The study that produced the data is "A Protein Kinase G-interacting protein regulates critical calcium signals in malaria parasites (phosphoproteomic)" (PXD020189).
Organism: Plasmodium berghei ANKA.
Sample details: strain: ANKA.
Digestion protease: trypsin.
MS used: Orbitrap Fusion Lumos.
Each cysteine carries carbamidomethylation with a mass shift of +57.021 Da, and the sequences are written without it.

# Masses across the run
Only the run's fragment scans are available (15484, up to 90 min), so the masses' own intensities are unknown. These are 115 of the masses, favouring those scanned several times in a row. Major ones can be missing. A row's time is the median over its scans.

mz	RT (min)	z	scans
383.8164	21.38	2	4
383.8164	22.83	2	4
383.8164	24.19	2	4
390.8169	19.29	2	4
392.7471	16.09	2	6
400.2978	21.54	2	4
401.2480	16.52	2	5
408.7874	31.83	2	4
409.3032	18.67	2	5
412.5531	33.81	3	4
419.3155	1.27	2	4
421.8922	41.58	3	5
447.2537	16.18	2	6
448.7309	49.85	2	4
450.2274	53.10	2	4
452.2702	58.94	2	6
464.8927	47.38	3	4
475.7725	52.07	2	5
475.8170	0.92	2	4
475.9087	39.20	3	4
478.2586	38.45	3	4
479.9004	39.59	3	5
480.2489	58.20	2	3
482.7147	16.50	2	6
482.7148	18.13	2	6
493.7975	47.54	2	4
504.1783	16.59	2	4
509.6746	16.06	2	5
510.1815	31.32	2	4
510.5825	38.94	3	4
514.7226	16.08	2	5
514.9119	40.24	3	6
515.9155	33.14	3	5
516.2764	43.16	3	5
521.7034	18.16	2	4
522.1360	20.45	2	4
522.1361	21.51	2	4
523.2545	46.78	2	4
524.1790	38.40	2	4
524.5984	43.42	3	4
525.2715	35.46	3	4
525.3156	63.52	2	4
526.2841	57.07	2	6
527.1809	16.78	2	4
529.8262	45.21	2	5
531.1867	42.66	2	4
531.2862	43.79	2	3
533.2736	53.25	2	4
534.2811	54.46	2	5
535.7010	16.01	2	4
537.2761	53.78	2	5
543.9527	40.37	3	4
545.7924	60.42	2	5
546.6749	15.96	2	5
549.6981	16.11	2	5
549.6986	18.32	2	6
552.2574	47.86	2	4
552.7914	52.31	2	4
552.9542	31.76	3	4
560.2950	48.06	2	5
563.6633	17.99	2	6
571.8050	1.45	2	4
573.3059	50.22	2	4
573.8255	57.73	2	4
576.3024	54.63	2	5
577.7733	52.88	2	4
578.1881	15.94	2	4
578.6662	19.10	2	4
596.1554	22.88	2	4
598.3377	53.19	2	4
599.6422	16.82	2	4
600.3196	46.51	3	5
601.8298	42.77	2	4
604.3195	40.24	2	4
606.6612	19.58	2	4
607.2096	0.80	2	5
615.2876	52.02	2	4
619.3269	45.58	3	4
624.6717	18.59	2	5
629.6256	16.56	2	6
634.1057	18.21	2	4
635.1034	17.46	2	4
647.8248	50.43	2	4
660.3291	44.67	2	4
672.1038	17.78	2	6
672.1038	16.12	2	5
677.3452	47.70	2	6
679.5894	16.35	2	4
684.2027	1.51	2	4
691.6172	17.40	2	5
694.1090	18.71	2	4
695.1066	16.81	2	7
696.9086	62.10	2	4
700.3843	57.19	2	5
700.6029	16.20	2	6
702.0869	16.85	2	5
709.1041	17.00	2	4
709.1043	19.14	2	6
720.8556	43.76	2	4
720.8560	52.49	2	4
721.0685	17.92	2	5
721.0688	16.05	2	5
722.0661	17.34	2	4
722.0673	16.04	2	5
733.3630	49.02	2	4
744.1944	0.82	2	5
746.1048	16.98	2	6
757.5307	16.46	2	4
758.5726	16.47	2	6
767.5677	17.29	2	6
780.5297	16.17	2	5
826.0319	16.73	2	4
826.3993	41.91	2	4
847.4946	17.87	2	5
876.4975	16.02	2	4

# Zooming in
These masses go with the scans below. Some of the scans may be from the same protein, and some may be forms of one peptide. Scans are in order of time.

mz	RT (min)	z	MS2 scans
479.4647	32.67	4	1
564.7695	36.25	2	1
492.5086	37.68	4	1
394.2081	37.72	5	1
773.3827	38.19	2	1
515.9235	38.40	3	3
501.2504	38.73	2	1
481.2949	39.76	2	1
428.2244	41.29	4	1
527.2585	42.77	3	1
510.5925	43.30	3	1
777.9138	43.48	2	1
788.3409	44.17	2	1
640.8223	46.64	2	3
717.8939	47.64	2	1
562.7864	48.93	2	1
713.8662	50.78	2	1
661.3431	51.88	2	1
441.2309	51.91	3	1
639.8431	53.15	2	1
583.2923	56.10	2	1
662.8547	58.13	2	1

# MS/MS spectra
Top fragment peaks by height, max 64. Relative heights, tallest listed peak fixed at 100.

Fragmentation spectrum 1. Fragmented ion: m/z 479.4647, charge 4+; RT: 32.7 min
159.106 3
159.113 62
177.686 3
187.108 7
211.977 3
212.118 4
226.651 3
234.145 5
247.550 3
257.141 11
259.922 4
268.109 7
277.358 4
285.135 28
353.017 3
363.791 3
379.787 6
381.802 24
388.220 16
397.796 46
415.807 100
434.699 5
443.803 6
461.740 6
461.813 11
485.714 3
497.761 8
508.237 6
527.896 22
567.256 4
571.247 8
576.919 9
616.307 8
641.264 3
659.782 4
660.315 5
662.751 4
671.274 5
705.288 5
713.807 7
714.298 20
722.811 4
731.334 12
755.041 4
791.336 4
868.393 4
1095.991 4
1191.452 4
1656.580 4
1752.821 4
Identified fragments: 234.145 [y2], 388.220 [y4], 616.307 [y6], 731.334 [y7], 868.393 [y8], 434.699 [y8 2+], 508.237 [y9 2+], 722.811 [y13 2+], 791.336 [y14 2+], 527.896 [y14 3+], 576.919 [y15 3+], 187.108 [b2], 713.807 [y13-H2O 2+], 641.264 [b11-H2O 2+], 159.113 [a2]
Rank 1: SVFHQDGEFHDNNPGSK - 0.99

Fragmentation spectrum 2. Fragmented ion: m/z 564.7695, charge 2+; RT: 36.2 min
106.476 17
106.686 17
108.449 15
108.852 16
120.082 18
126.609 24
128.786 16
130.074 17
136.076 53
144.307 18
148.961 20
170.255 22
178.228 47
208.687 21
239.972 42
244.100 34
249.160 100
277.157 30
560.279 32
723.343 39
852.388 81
Identified fragments: 560.279 [y5], 723.343 [y6], 852.388 [y7], 277.157 [b2], 249.160 [a2], 136.076 [immonium Y]
Rank 1: YIEYSPNSR - 0.90

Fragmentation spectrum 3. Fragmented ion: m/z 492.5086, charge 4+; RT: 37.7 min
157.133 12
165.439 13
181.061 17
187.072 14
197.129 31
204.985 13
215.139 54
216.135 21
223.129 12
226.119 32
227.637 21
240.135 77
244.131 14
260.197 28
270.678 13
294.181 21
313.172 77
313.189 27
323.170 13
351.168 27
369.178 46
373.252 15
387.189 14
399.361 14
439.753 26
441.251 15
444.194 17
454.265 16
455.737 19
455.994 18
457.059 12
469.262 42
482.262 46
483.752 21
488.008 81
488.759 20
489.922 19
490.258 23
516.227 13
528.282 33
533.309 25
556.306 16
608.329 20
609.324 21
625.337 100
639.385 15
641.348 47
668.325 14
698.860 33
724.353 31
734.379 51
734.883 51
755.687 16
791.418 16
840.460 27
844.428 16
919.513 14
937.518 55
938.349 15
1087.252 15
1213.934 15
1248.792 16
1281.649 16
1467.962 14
Identified fragments: 294.181 [y2], 441.251 [y3], 528.282 [y4], 625.337 [y5], 313.172 [y5 2+], 840.460 [y7], 937.518 [y8], 469.262 [y8 2+], 533.309 [y9 2+], 641.348 [y11 2+], 698.860 [y12 2+], 734.379 [y13 2+], 489.922 [y13 3+], 387.189 [b3], 919.513 [y8-H2O], 240.135 [b2-H2O], 369.178 [b3-H2O], 482.262 [b4-H2O], 668.325 [b6-H2O], 488.008 [parent-H2O 4+], 187.072 [internal AD], 216.135 [internal SK], 244.131 [internal DK], 313.189 [internal KPS], 490.258 [y13 3+ isotope], 734.883 [y13 2+ isotope]
Rank 1: EKEIADTDKPSKPSFFK - 0.99

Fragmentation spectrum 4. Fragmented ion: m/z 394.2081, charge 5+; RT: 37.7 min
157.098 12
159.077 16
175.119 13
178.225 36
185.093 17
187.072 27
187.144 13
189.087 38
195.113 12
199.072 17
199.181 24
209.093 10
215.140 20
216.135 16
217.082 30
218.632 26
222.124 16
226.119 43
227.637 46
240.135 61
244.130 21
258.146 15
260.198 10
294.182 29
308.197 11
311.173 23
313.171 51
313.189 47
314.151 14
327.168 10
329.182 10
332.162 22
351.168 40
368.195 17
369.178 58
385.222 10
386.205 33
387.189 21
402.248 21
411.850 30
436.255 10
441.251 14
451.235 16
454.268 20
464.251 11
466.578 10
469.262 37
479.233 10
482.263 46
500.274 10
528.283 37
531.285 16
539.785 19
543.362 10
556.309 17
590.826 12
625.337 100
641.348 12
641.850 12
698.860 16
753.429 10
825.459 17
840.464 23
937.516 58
The same neutral mass as scan 3, in a different charge state and at about the same time. The peaks in common include scan 3's y4, y5, y5 2+, y7, y8, y8 2+, y11 2+ and y12 2+.
Identified fragments: 294.182 [y2], 441.251 [y3], 528.283 [y4], 625.337 [y5], 313.171 [y5 2+], 753.429 [y6], 840.464 [y7], 937.516 [y8], 469.262 [y8 2+], 590.826 [y10 2+], 641.348 [y11 2+], 698.860 [y12 2+], 258.146 [b2], 387.189 [b3], 500.274 [b4], 240.135 [b2-H2O], 369.178 [b3-H2O], 185.093 [b3-H2O 2+], 482.263 [b4-H2O], 159.077 [internal AD-CO], 187.072 [internal AD], 189.087 [internal DT-CO], 199.072 [internal DT-H2O], 216.135 [internal SK], 217.082 [internal DT], 244.130 [internal DK], 313.189 [internal KPS], 314.151 [internal PSF-H2O], 332.162 [internal PSF], 479.233 [internal PSFF], 641.850 [y11 2+ isotope]
Rank 1: EKEIADTDKPSKPSFFK - 0.99

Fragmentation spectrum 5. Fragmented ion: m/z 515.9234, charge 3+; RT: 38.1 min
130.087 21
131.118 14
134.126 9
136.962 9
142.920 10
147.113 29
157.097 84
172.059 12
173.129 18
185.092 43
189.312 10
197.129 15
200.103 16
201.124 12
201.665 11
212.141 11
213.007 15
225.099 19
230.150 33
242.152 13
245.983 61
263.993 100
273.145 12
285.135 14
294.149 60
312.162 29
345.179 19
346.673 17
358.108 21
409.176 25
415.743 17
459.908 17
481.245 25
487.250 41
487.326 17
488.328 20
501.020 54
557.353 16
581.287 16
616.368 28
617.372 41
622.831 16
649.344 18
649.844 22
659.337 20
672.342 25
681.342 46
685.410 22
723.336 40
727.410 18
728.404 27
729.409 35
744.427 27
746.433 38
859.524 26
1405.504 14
Identified fragments: 147.113 [y1], 294.149 [y2], 409.176 [y3], 723.336 [y6], 581.287 [y10 2+], 681.342 [y12 2+], 185.092 [b2], 130.087 [y1-NH3], 230.150 [y2-CH4SO], 345.179 [y3-CH4SO], 659.337 [y6-CH4SO], 649.344 [y12-CH4SO 2+], 672.342 [y12-H2O 2+], 346.673 [b7-H2O 2+], 157.097 [a2], 649.844 [y12-CH4SO 2+ isotope]
Rank 1: SPSLSHTINTVDM(ox)K - 0.90

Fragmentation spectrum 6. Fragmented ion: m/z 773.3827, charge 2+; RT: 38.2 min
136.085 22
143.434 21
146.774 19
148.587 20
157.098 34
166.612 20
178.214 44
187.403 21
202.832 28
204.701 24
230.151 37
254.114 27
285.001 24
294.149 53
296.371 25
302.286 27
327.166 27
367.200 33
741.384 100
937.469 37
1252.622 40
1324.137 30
Identified fragments: 294.149 [y2], 937.469 [b9], 1252.622 [b12], 230.151 [y2-CH4SO], 254.114 [b3-H2O], 367.200 [b4-H2O], 157.098 [a2], 741.384 [parent-CH4SO 2+]
Rank 1: SPSLSHTINTVDM(ox)K - 0.60; else anything else - 0.40

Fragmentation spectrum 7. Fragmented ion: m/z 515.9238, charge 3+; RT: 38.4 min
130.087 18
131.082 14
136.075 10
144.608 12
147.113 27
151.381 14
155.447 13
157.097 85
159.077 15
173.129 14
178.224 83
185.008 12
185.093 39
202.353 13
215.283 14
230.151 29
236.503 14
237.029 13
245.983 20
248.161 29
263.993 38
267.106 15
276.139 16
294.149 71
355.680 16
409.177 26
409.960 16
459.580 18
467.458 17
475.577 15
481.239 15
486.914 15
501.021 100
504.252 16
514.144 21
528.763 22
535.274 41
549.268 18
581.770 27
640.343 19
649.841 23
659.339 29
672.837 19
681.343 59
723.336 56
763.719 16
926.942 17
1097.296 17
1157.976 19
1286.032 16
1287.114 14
Same precursor as scan 5 and at about the same time. The peaks in common include that scan's b2, y1, y2, y3, y6 and y12 2+.
Identified fragments: 147.113 [y1], 294.149 [y2], 409.177 [y3], 723.336 [y6], 681.343 [y12 2+], 486.914 [y13 3+], 185.093 [b2], 355.680 [b7 2+], 130.087 [y1-NH3], 230.151 [y2-CH4SO], 276.139 [y2-H2O], 659.339 [y6-CH4SO], 528.763 [y9-H2O 2+], 157.097 [a2]
Rank 1: SPSLSHTINTVDM(ox)K - 0.90

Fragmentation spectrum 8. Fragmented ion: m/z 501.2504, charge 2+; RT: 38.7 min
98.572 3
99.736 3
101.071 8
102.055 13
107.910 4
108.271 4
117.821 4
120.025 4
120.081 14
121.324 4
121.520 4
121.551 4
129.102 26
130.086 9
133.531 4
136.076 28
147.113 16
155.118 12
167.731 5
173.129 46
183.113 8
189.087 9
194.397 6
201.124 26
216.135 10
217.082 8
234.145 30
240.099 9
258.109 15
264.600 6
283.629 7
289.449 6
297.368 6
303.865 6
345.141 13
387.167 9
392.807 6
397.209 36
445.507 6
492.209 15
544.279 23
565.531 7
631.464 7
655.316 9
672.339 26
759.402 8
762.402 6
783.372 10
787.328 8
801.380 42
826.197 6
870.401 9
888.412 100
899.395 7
Identified fragments: 147.113 [y1], 234.145 [y2], 397.209 [y3], 544.279 [y4], 672.339 [y5], 801.380 [y6], 888.412 [y7], 201.124 [b2], 129.102 [y1-H2O], 130.086 [y1-NH3], 216.135 [y2-H2O], 655.316 [y5-NH3], 783.372 [y6-H2O], 870.401 [y7-H2O], 183.113 [b2-H2O], 173.129 [a2], 189.087 [internal SE-CO], 217.082 [internal SE], 240.099 [internal EQ-H2O], 258.109 [internal EQ], 345.141 [internal SEQ], 492.209 [internal SEQF], 101.071 [immonium Q], 102.055 [immonium E], 120.081 [immonium F], 136.076 [immonium Y]
Rank 1: LSEQFYSK - 0.99

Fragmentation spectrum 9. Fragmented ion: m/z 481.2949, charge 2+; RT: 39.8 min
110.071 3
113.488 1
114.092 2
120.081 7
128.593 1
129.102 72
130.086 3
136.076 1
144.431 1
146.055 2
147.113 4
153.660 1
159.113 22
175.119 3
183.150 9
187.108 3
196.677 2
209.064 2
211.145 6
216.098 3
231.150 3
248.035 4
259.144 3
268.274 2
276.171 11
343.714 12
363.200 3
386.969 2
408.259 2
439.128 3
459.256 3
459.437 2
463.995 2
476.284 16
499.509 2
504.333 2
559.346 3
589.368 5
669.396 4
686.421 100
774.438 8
Identified fragments: 175.119 [y1], 363.200 [y3], 476.284 [y4], 589.368 [y5], 276.171 [b2], 686.421 [b6], 343.714 [b6 2+], 459.256 [y4-NH3], 259.144 [b2-NH3], 669.396 [b6-NH3], 183.150 [internal PI-CO], 211.145 [internal PI], 120.081 [immonium F]
Rank 1: FKPIISTR - 0.99

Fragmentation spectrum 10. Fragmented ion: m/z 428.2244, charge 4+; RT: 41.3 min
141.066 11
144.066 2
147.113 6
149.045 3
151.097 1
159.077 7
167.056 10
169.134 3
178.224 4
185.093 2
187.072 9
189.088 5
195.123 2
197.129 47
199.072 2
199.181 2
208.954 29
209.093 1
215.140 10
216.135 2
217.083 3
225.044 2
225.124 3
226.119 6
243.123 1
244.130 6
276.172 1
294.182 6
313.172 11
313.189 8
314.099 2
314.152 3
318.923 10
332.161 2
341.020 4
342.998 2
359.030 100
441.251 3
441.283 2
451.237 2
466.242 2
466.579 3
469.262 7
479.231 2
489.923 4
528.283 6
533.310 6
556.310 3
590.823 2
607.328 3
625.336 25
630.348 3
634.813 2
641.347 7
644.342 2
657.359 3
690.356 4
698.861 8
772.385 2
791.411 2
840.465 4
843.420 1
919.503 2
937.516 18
Against scan 4, the neutral mass is about 257.14 Da lighter. The peaks in common include scan 4's y5, y5 2+, y7, y8, y8 2+, y10 2+, y11 2+ and y12 2+.
Identified fragments: 147.113 [y1], 294.182 [y2], 441.251 [y3], 528.283 [y4], 625.336 [y5], 313.172 [y5 2+], 840.465 [y7], 937.516 [y8], 469.262 [y8 2+], 533.310 [y9 2+], 590.823 [y10 2+], 641.347 [y11 2+], 698.861 [y12 2+], 466.242 [y12 3+], 489.923 [y13 3+], 479.231 [b9 2+], 276.172 [y2-H2O], 607.328 [y5-H2O], 919.503 [y8-H2O], 225.124 [b2-H2O], 215.140 [a2], 313.189 [internal KPS], 314.152 [internal PSF-H2O], 332.161 [internal PSF], 441.283 [internal KPSK], 644.342 [internal PSKPSF], 466.579 [y12 3+ isotope]
Rank 1: EIADTDKPSKPSFFK - 0.99

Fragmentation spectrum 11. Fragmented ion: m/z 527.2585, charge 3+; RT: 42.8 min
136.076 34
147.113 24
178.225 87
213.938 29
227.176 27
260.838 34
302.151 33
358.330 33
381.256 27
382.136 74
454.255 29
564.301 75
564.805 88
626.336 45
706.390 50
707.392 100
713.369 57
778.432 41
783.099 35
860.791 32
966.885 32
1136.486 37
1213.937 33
Identified fragments: 626.336 [y5], 713.369 [y6], 564.301 [y10 2+], 382.136 [b3], 302.151 [internal PGF], 564.805 [y10 2+ isotope]
Rank 1: DEHAPGFLSSHINR - 0.90

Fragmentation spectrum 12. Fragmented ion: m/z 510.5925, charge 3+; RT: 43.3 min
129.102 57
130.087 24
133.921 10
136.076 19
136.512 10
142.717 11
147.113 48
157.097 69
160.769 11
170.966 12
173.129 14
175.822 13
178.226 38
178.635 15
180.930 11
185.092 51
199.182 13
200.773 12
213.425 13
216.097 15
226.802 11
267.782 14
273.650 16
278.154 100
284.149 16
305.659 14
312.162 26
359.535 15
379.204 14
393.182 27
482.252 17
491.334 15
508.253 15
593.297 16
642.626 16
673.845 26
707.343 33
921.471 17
Compared with scan 5, the neutral mass is about 15.99 Da lighter. The peaks in common include that scan's b2 and y1. Moved by the same mass: that scan's y2 to 278.154, y3 to 393.182, y6 to 707.343.
Identified fragments: 147.113 [y1], 278.154 [y2], 393.182 [y3], 593.297 [y5], 707.343 [y6], 921.471 [y8], 185.092 [b2], 129.102 [y1-H2O], 130.087 [y1-NH3], 157.097 [a2], 216.097 [internal NT]
Rank 1: SPSLSHTINTVDMK - 0.99

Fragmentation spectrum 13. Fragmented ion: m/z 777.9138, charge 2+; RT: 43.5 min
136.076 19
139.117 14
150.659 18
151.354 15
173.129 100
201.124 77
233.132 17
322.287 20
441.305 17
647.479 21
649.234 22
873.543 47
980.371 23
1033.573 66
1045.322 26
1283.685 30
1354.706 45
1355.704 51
Identified fragments: 873.543 [y8], 1033.573 [y9], 1354.706 [y12], 201.124 [b2], 173.129 [a2], 136.076 [immonium Y], 1355.704 [y12 isotope]
Rank 1: TVASYCGESVILKK - 0.90

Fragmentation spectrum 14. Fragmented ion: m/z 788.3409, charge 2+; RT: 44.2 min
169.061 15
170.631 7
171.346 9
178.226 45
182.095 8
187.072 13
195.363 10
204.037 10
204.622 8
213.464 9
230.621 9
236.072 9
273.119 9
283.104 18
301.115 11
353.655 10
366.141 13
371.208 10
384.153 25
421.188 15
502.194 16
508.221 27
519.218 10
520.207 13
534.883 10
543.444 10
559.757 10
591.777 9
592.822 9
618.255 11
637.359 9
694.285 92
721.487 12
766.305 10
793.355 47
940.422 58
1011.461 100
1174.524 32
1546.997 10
Identified fragments: 421.188 [y4], 508.221 [y5], 694.285 [y7], 793.355 [y8], 940.422 [y9], 1011.461 [y10], 1174.524 [y11], 187.072 [b2], 301.115 [b3], 169.061 [b2-H2O], 283.104 [b3-H2O], 384.153 [b4-H2O], 618.255 [b6-H2O], 766.305 [b7-NH3], 273.119 [a3]
Rank 1: EGNTYAFVGESGCGK - 0.99

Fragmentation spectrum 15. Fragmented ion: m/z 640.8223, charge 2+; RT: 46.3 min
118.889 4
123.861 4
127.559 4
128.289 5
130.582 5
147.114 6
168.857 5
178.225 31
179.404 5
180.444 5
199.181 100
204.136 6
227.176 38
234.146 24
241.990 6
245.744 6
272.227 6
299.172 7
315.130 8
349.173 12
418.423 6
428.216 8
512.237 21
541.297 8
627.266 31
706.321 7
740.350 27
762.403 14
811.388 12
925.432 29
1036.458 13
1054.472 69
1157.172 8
Identified fragments: 147.114 [y1], 234.146 [y2], 349.173 [y3], 512.237 [y4], 627.266 [y5], 740.350 [y6], 811.388 [y7], 925.432 [y8], 1054.472 [y9], 227.176 [b2], 541.297 [b5], 1036.458 [y9-H2O], 199.181 [a2], 299.172 [internal NAI], 315.130 [internal ENA], 428.216 [internal IENA]
Rank 1: LIENAIDYDSK - 0.99

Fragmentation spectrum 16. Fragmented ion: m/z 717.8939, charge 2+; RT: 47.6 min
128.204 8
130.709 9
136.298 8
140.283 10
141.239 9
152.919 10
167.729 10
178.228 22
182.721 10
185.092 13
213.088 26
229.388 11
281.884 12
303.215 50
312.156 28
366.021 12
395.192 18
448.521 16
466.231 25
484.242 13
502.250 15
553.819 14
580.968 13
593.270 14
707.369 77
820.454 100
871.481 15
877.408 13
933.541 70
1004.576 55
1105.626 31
Identified fragments: 303.215 [y2], 707.369 [y6], 820.454 [y7], 933.541 [y8], 1004.576 [y9], 1105.626 [y10], 502.250 [b5], 213.088 [b2-H2O], 312.156 [b3-H2O], 484.242 [b5-H2O]
Rank 1: ETVTAILSTTDKR - 0.99

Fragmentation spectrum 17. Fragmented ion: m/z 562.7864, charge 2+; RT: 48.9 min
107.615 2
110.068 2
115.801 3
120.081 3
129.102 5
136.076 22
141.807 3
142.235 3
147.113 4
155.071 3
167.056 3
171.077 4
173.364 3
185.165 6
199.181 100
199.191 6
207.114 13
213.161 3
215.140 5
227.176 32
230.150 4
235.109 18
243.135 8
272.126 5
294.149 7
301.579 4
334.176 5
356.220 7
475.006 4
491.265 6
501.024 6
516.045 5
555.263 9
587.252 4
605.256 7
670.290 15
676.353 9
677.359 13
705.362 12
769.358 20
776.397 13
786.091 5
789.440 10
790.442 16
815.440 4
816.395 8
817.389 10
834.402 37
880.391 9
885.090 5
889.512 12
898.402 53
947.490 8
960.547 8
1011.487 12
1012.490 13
Identified fragments: 147.113 [y1], 294.149 [y2], 555.263 [y4], 670.290 [y5], 769.358 [y6], 898.402 [y7], 1011.487 [y8], 227.176 [b2], 356.220 [b3], 129.102 [y1-H2O], 230.150 [y2-CH4SO], 491.265 [y4-CH4SO], 705.362 [y6-CH4SO], 834.402 [y7-CH4SO], 880.391 [y7-H2O], 947.490 [y8-CH4SO], 199.181 [a2], 215.140 [internal IE-CO], 243.135 [internal IE], 120.081 [immonium F], 1012.490 [y8 isotope]
Rank 1: IIEVDNFM(ox)K - 0.99

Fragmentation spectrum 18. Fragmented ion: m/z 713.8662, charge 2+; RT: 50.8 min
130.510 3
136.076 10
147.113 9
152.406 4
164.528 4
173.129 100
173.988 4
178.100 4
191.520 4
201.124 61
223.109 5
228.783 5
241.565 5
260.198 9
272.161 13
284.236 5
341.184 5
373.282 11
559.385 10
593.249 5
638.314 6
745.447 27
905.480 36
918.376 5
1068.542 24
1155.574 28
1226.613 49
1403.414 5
Against scan 13, the neutral mass is about 128.10 Da lighter. Recurring here: that scan's b2. Shifted by that mass: that scan's y8 to 745.447 (y7 here), y9 to 905.480 (y8 here), y12 to 1226.613 (y11 here).
Identified fragments: 147.113 [y1], 260.198 [y2], 373.282 [y3], 559.385 [y5], 745.447 [y7], 905.480 [y8], 1068.542 [y9], 1155.574 [y10], 1226.613 [y11], 201.124 [b2], 272.161 [b3], 341.184 [b4-H2O], 173.129 [a2], 136.076 [immonium Y]
Rank 1: TVASYCGESVILK - 0.99

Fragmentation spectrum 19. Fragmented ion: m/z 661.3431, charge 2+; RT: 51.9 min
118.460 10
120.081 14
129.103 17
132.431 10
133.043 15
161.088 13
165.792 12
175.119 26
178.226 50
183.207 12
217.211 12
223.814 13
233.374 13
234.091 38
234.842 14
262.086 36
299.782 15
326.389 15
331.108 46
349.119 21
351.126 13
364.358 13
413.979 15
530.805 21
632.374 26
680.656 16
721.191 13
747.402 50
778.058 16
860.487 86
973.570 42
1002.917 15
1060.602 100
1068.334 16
Identified fragments: 175.119 [y1], 632.374 [y5], 747.402 [y6], 860.487 [y7], 973.570 [y8], 1060.602 [y9], 530.805 [y9 2+], 262.086 [b2], 349.119 [b3], 331.108 [b3-H2O], 133.043 [a1], 234.091 [a2]
Rank 1: CTSILDEISKR - 0.99

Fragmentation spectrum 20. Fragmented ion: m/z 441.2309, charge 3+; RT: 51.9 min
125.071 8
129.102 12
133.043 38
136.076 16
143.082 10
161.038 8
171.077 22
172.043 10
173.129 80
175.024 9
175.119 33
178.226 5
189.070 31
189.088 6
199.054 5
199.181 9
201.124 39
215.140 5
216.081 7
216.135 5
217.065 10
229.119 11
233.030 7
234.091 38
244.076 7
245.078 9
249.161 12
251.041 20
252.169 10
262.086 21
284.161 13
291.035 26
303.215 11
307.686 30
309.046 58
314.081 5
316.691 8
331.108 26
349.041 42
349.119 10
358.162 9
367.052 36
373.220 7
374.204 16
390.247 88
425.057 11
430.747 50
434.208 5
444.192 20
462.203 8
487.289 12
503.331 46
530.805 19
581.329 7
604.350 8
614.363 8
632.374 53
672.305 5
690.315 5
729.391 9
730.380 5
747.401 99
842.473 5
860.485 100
The same neutral mass as scan 19, at another charge and at about the same time. Recurring here: that scan's b2, b3, y1, y5, y6, y7 and y9 2+.
Identified fragments: 175.119 [y1], 303.215 [y2], 390.247 [y3], 503.331 [y4], 252.169 [y4 2+], 632.374 [y5], 316.691 [y5 2+], 747.401 [y6], 374.204 [y6 2+], 860.485 [y7], 430.747 [y7 2+], 487.289 [y8 2+], 530.805 [y9 2+], 581.329 [y10 2+], 262.086 [b2], 349.119 [b3], 462.203 [b4], 690.315 [b6], 373.220 [y3-NH3], 614.363 [y5-H2O], 307.686 [y5-H2O 2+], 729.391 [y6-H2O], 730.380 [y6-NH3], 842.473 [y7-H2O], 244.076 [b2-H2O], 331.108 [b3-H2O], 444.192 [b4-H2O], 672.305 [b6-H2O], 133.043 [a1], 234.091 [a2], 434.208 [a4], 171.077 [internal TS-H2O], 173.129 [internal SI-CO], 189.088 [internal TS], 201.124 [internal SI], 216.135 [internal SK], 229.119 [internal LD], 245.078 [internal DE], 358.162 [internal LDE]
Rank 1: CTSILDEISKR - 0.99

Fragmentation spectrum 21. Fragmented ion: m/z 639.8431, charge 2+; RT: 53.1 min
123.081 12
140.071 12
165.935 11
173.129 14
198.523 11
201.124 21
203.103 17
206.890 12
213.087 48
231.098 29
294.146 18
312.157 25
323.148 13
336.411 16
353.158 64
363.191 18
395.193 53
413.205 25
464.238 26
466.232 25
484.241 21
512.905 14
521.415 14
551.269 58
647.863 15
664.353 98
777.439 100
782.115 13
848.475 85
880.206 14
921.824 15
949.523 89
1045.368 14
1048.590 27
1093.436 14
Compared with scan 16, this peptide measures about 156.10 Da lighter. Moved by the same mass: scan 16's y6 to 551.269 (y5 here), y7 to 664.353 (y6 here), y8 to 777.439 (y7 here), y9 to 848.475 (y8 here), y10 to 949.523 (y9 here).
Identified fragments: 363.191 [y3], 464.238 [y4], 551.269 [y5], 664.353 [y6], 777.439 [y7], 848.475 [y8], 949.523 [y9], 1048.590 [y10], 231.098 [b2], 213.087 [b2-H2O], 312.157 [b3-H2O], 413.205 [b4-H2O], 484.241 [b5-H2O], 203.103 [a2], 173.129 [internal TV-CO], 201.124 [internal TV]
Rank 1: ETVTAILSTTDK - 0.99

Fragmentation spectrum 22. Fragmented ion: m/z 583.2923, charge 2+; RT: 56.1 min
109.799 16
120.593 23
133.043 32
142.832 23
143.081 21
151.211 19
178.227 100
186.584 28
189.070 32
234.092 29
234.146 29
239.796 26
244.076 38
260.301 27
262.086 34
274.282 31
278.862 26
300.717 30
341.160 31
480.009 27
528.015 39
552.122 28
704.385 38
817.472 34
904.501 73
Relative to scan 20, the neutral mass is about 156.10 Da lighter. Shared peaks include scan 20's b2. Shifted by that mass: scan 20's y3 to 234.146 (y2 here), y7 to 704.385 (y6 here).
Identified fragments: 234.146 [y2], 704.385 [y6], 817.472 [y7], 904.501 [y8], 262.086 [b2], 244.076 [b2-H2O], 133.043 [a1], 234.092 [a2]
Rank 1: CTSILDEISK - 0.90

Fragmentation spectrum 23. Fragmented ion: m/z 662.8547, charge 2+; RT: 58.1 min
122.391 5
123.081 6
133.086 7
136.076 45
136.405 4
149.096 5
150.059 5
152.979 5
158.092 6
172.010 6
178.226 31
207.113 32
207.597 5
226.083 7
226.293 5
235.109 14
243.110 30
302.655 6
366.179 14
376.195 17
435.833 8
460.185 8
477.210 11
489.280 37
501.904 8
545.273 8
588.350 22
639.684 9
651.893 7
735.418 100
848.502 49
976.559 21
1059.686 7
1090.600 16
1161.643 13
Identified fragments: 376.195 [y3], 489.280 [y4], 588.350 [y5], 735.418 [y6], 848.502 [y7], 976.559 [y8], 1090.600 [y9], 1161.643 [y10], 235.109 [b2], 477.210 [b4], 158.092 [y1-NH3], 460.185 [b4-NH3], 207.113 [a2], 243.110 [internal NQ], 136.076 [immonium Y]
Rank 1: YANQIFVLSNR - 0.99

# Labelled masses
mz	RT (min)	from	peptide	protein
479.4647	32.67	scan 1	SVFHQDGEFHDNNPGSK	Multidrug resistance protein 1, putative (A0A509ANP8)
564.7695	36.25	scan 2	YIEYSPNSR	26S proteasome regulatory subunit RPN2, putative (A0A509ANM5)
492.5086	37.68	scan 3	EKEIADTDKPSKPSFFK	Multidrug resistance protein 1, putative (A0A509ANP8)
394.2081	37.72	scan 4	EKEIADTDKPSKPSFFK	Multidrug resistance protein 1, putative (A0A509ANP8)
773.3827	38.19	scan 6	SPSLSHTINTVDM(ox)K (uncertain)	26S proteasome regulatory subunit RPN2, putative (A0A509ANM5), if the peptide is right
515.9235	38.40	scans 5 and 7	SPSLSHTINTVDM(ox)K	26S proteasome regulatory subunit RPN2, putative (A0A509ANM5)
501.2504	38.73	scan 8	LSEQFYSK	Multidrug resistance protein 1, putative (A0A509ANP8)
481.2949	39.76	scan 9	FKPIISTR	26S proteasome regulatory subunit RPN2, putative (A0A509ANM5)
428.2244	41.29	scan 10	EIADTDKPSKPSFFK	Multidrug resistance protein 1, putative (A0A509ANP8)
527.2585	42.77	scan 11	DEHAPGFLSSHINR	Multidrug resistance protein 1, putative (A0A509ANP8)
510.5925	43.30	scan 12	SPSLSHTINTVDMK	26S proteasome regulatory subunit RPN2, putative (A0A509ANM5)
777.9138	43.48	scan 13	TVASYCGESVILKK	Multidrug resistance protein 1, putative (A0A509ANP8)
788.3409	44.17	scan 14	EGNTYAFVGESGCGK	Multidrug resistance protein 1, putative (A0A509ANP8)
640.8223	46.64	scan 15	LIENAIDYDSK	Multidrug resistance protein 1, putative (A0A509ANP8)
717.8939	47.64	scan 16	ETVTAILSTTDKR	26S proteasome regulatory subunit RPN2, putative (A0A509ANM5)
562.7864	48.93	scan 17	IIEVDNFM(ox)K	Multidrug resistance protein 1, putative (A0A509ANP8)
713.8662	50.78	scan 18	TVASYCGESVILK	Multidrug resistance protein 1, putative (A0A509ANP8)
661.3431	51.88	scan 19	CTSILDEISKR	Multidrug resistance protein 1, putative (A0A509ANP8)
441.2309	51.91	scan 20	CTSILDEISKR	Multidrug resistance protein 1, putative (A0A509ANP8)
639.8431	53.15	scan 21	ETVTAILSTTDK	26S proteasome regulatory subunit RPN2, putative (A0A509ANM5)
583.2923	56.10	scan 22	CTSILDEISK	Multidrug resistance protein 1, putative (A0A509ANP8)
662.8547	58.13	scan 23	YANQIFVLSNR	Multidrug resistance protein 1, putative (A0A509ANP8)

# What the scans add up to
- Scans 1, 3, 4, 8, 10, 11, 13, 14, 15, 17, 18, 19, 20, 22 and 23: 13 peptides of Multidrug resistance protein 1, putative (PBANKA_1237800, A0A509ANP8). These scans cover residues 130-146, 239-252, 255-262, 402-416, 509-519, 636-646, 741-757, 878-891, 1004-1014 and 1053-1061 of its 1419 residues.
- Scans 2, 5, 7, 9, 12, 16 and 21: 5 peptides of 26S proteasome regulatory subunit RPN2, putative (PBANKA_1329700, A0A509ANM5). These scans cover residues 1032-1044, 1135-1148 and 1160-1176 of its 1219 residues. Scan 6 may belong here too.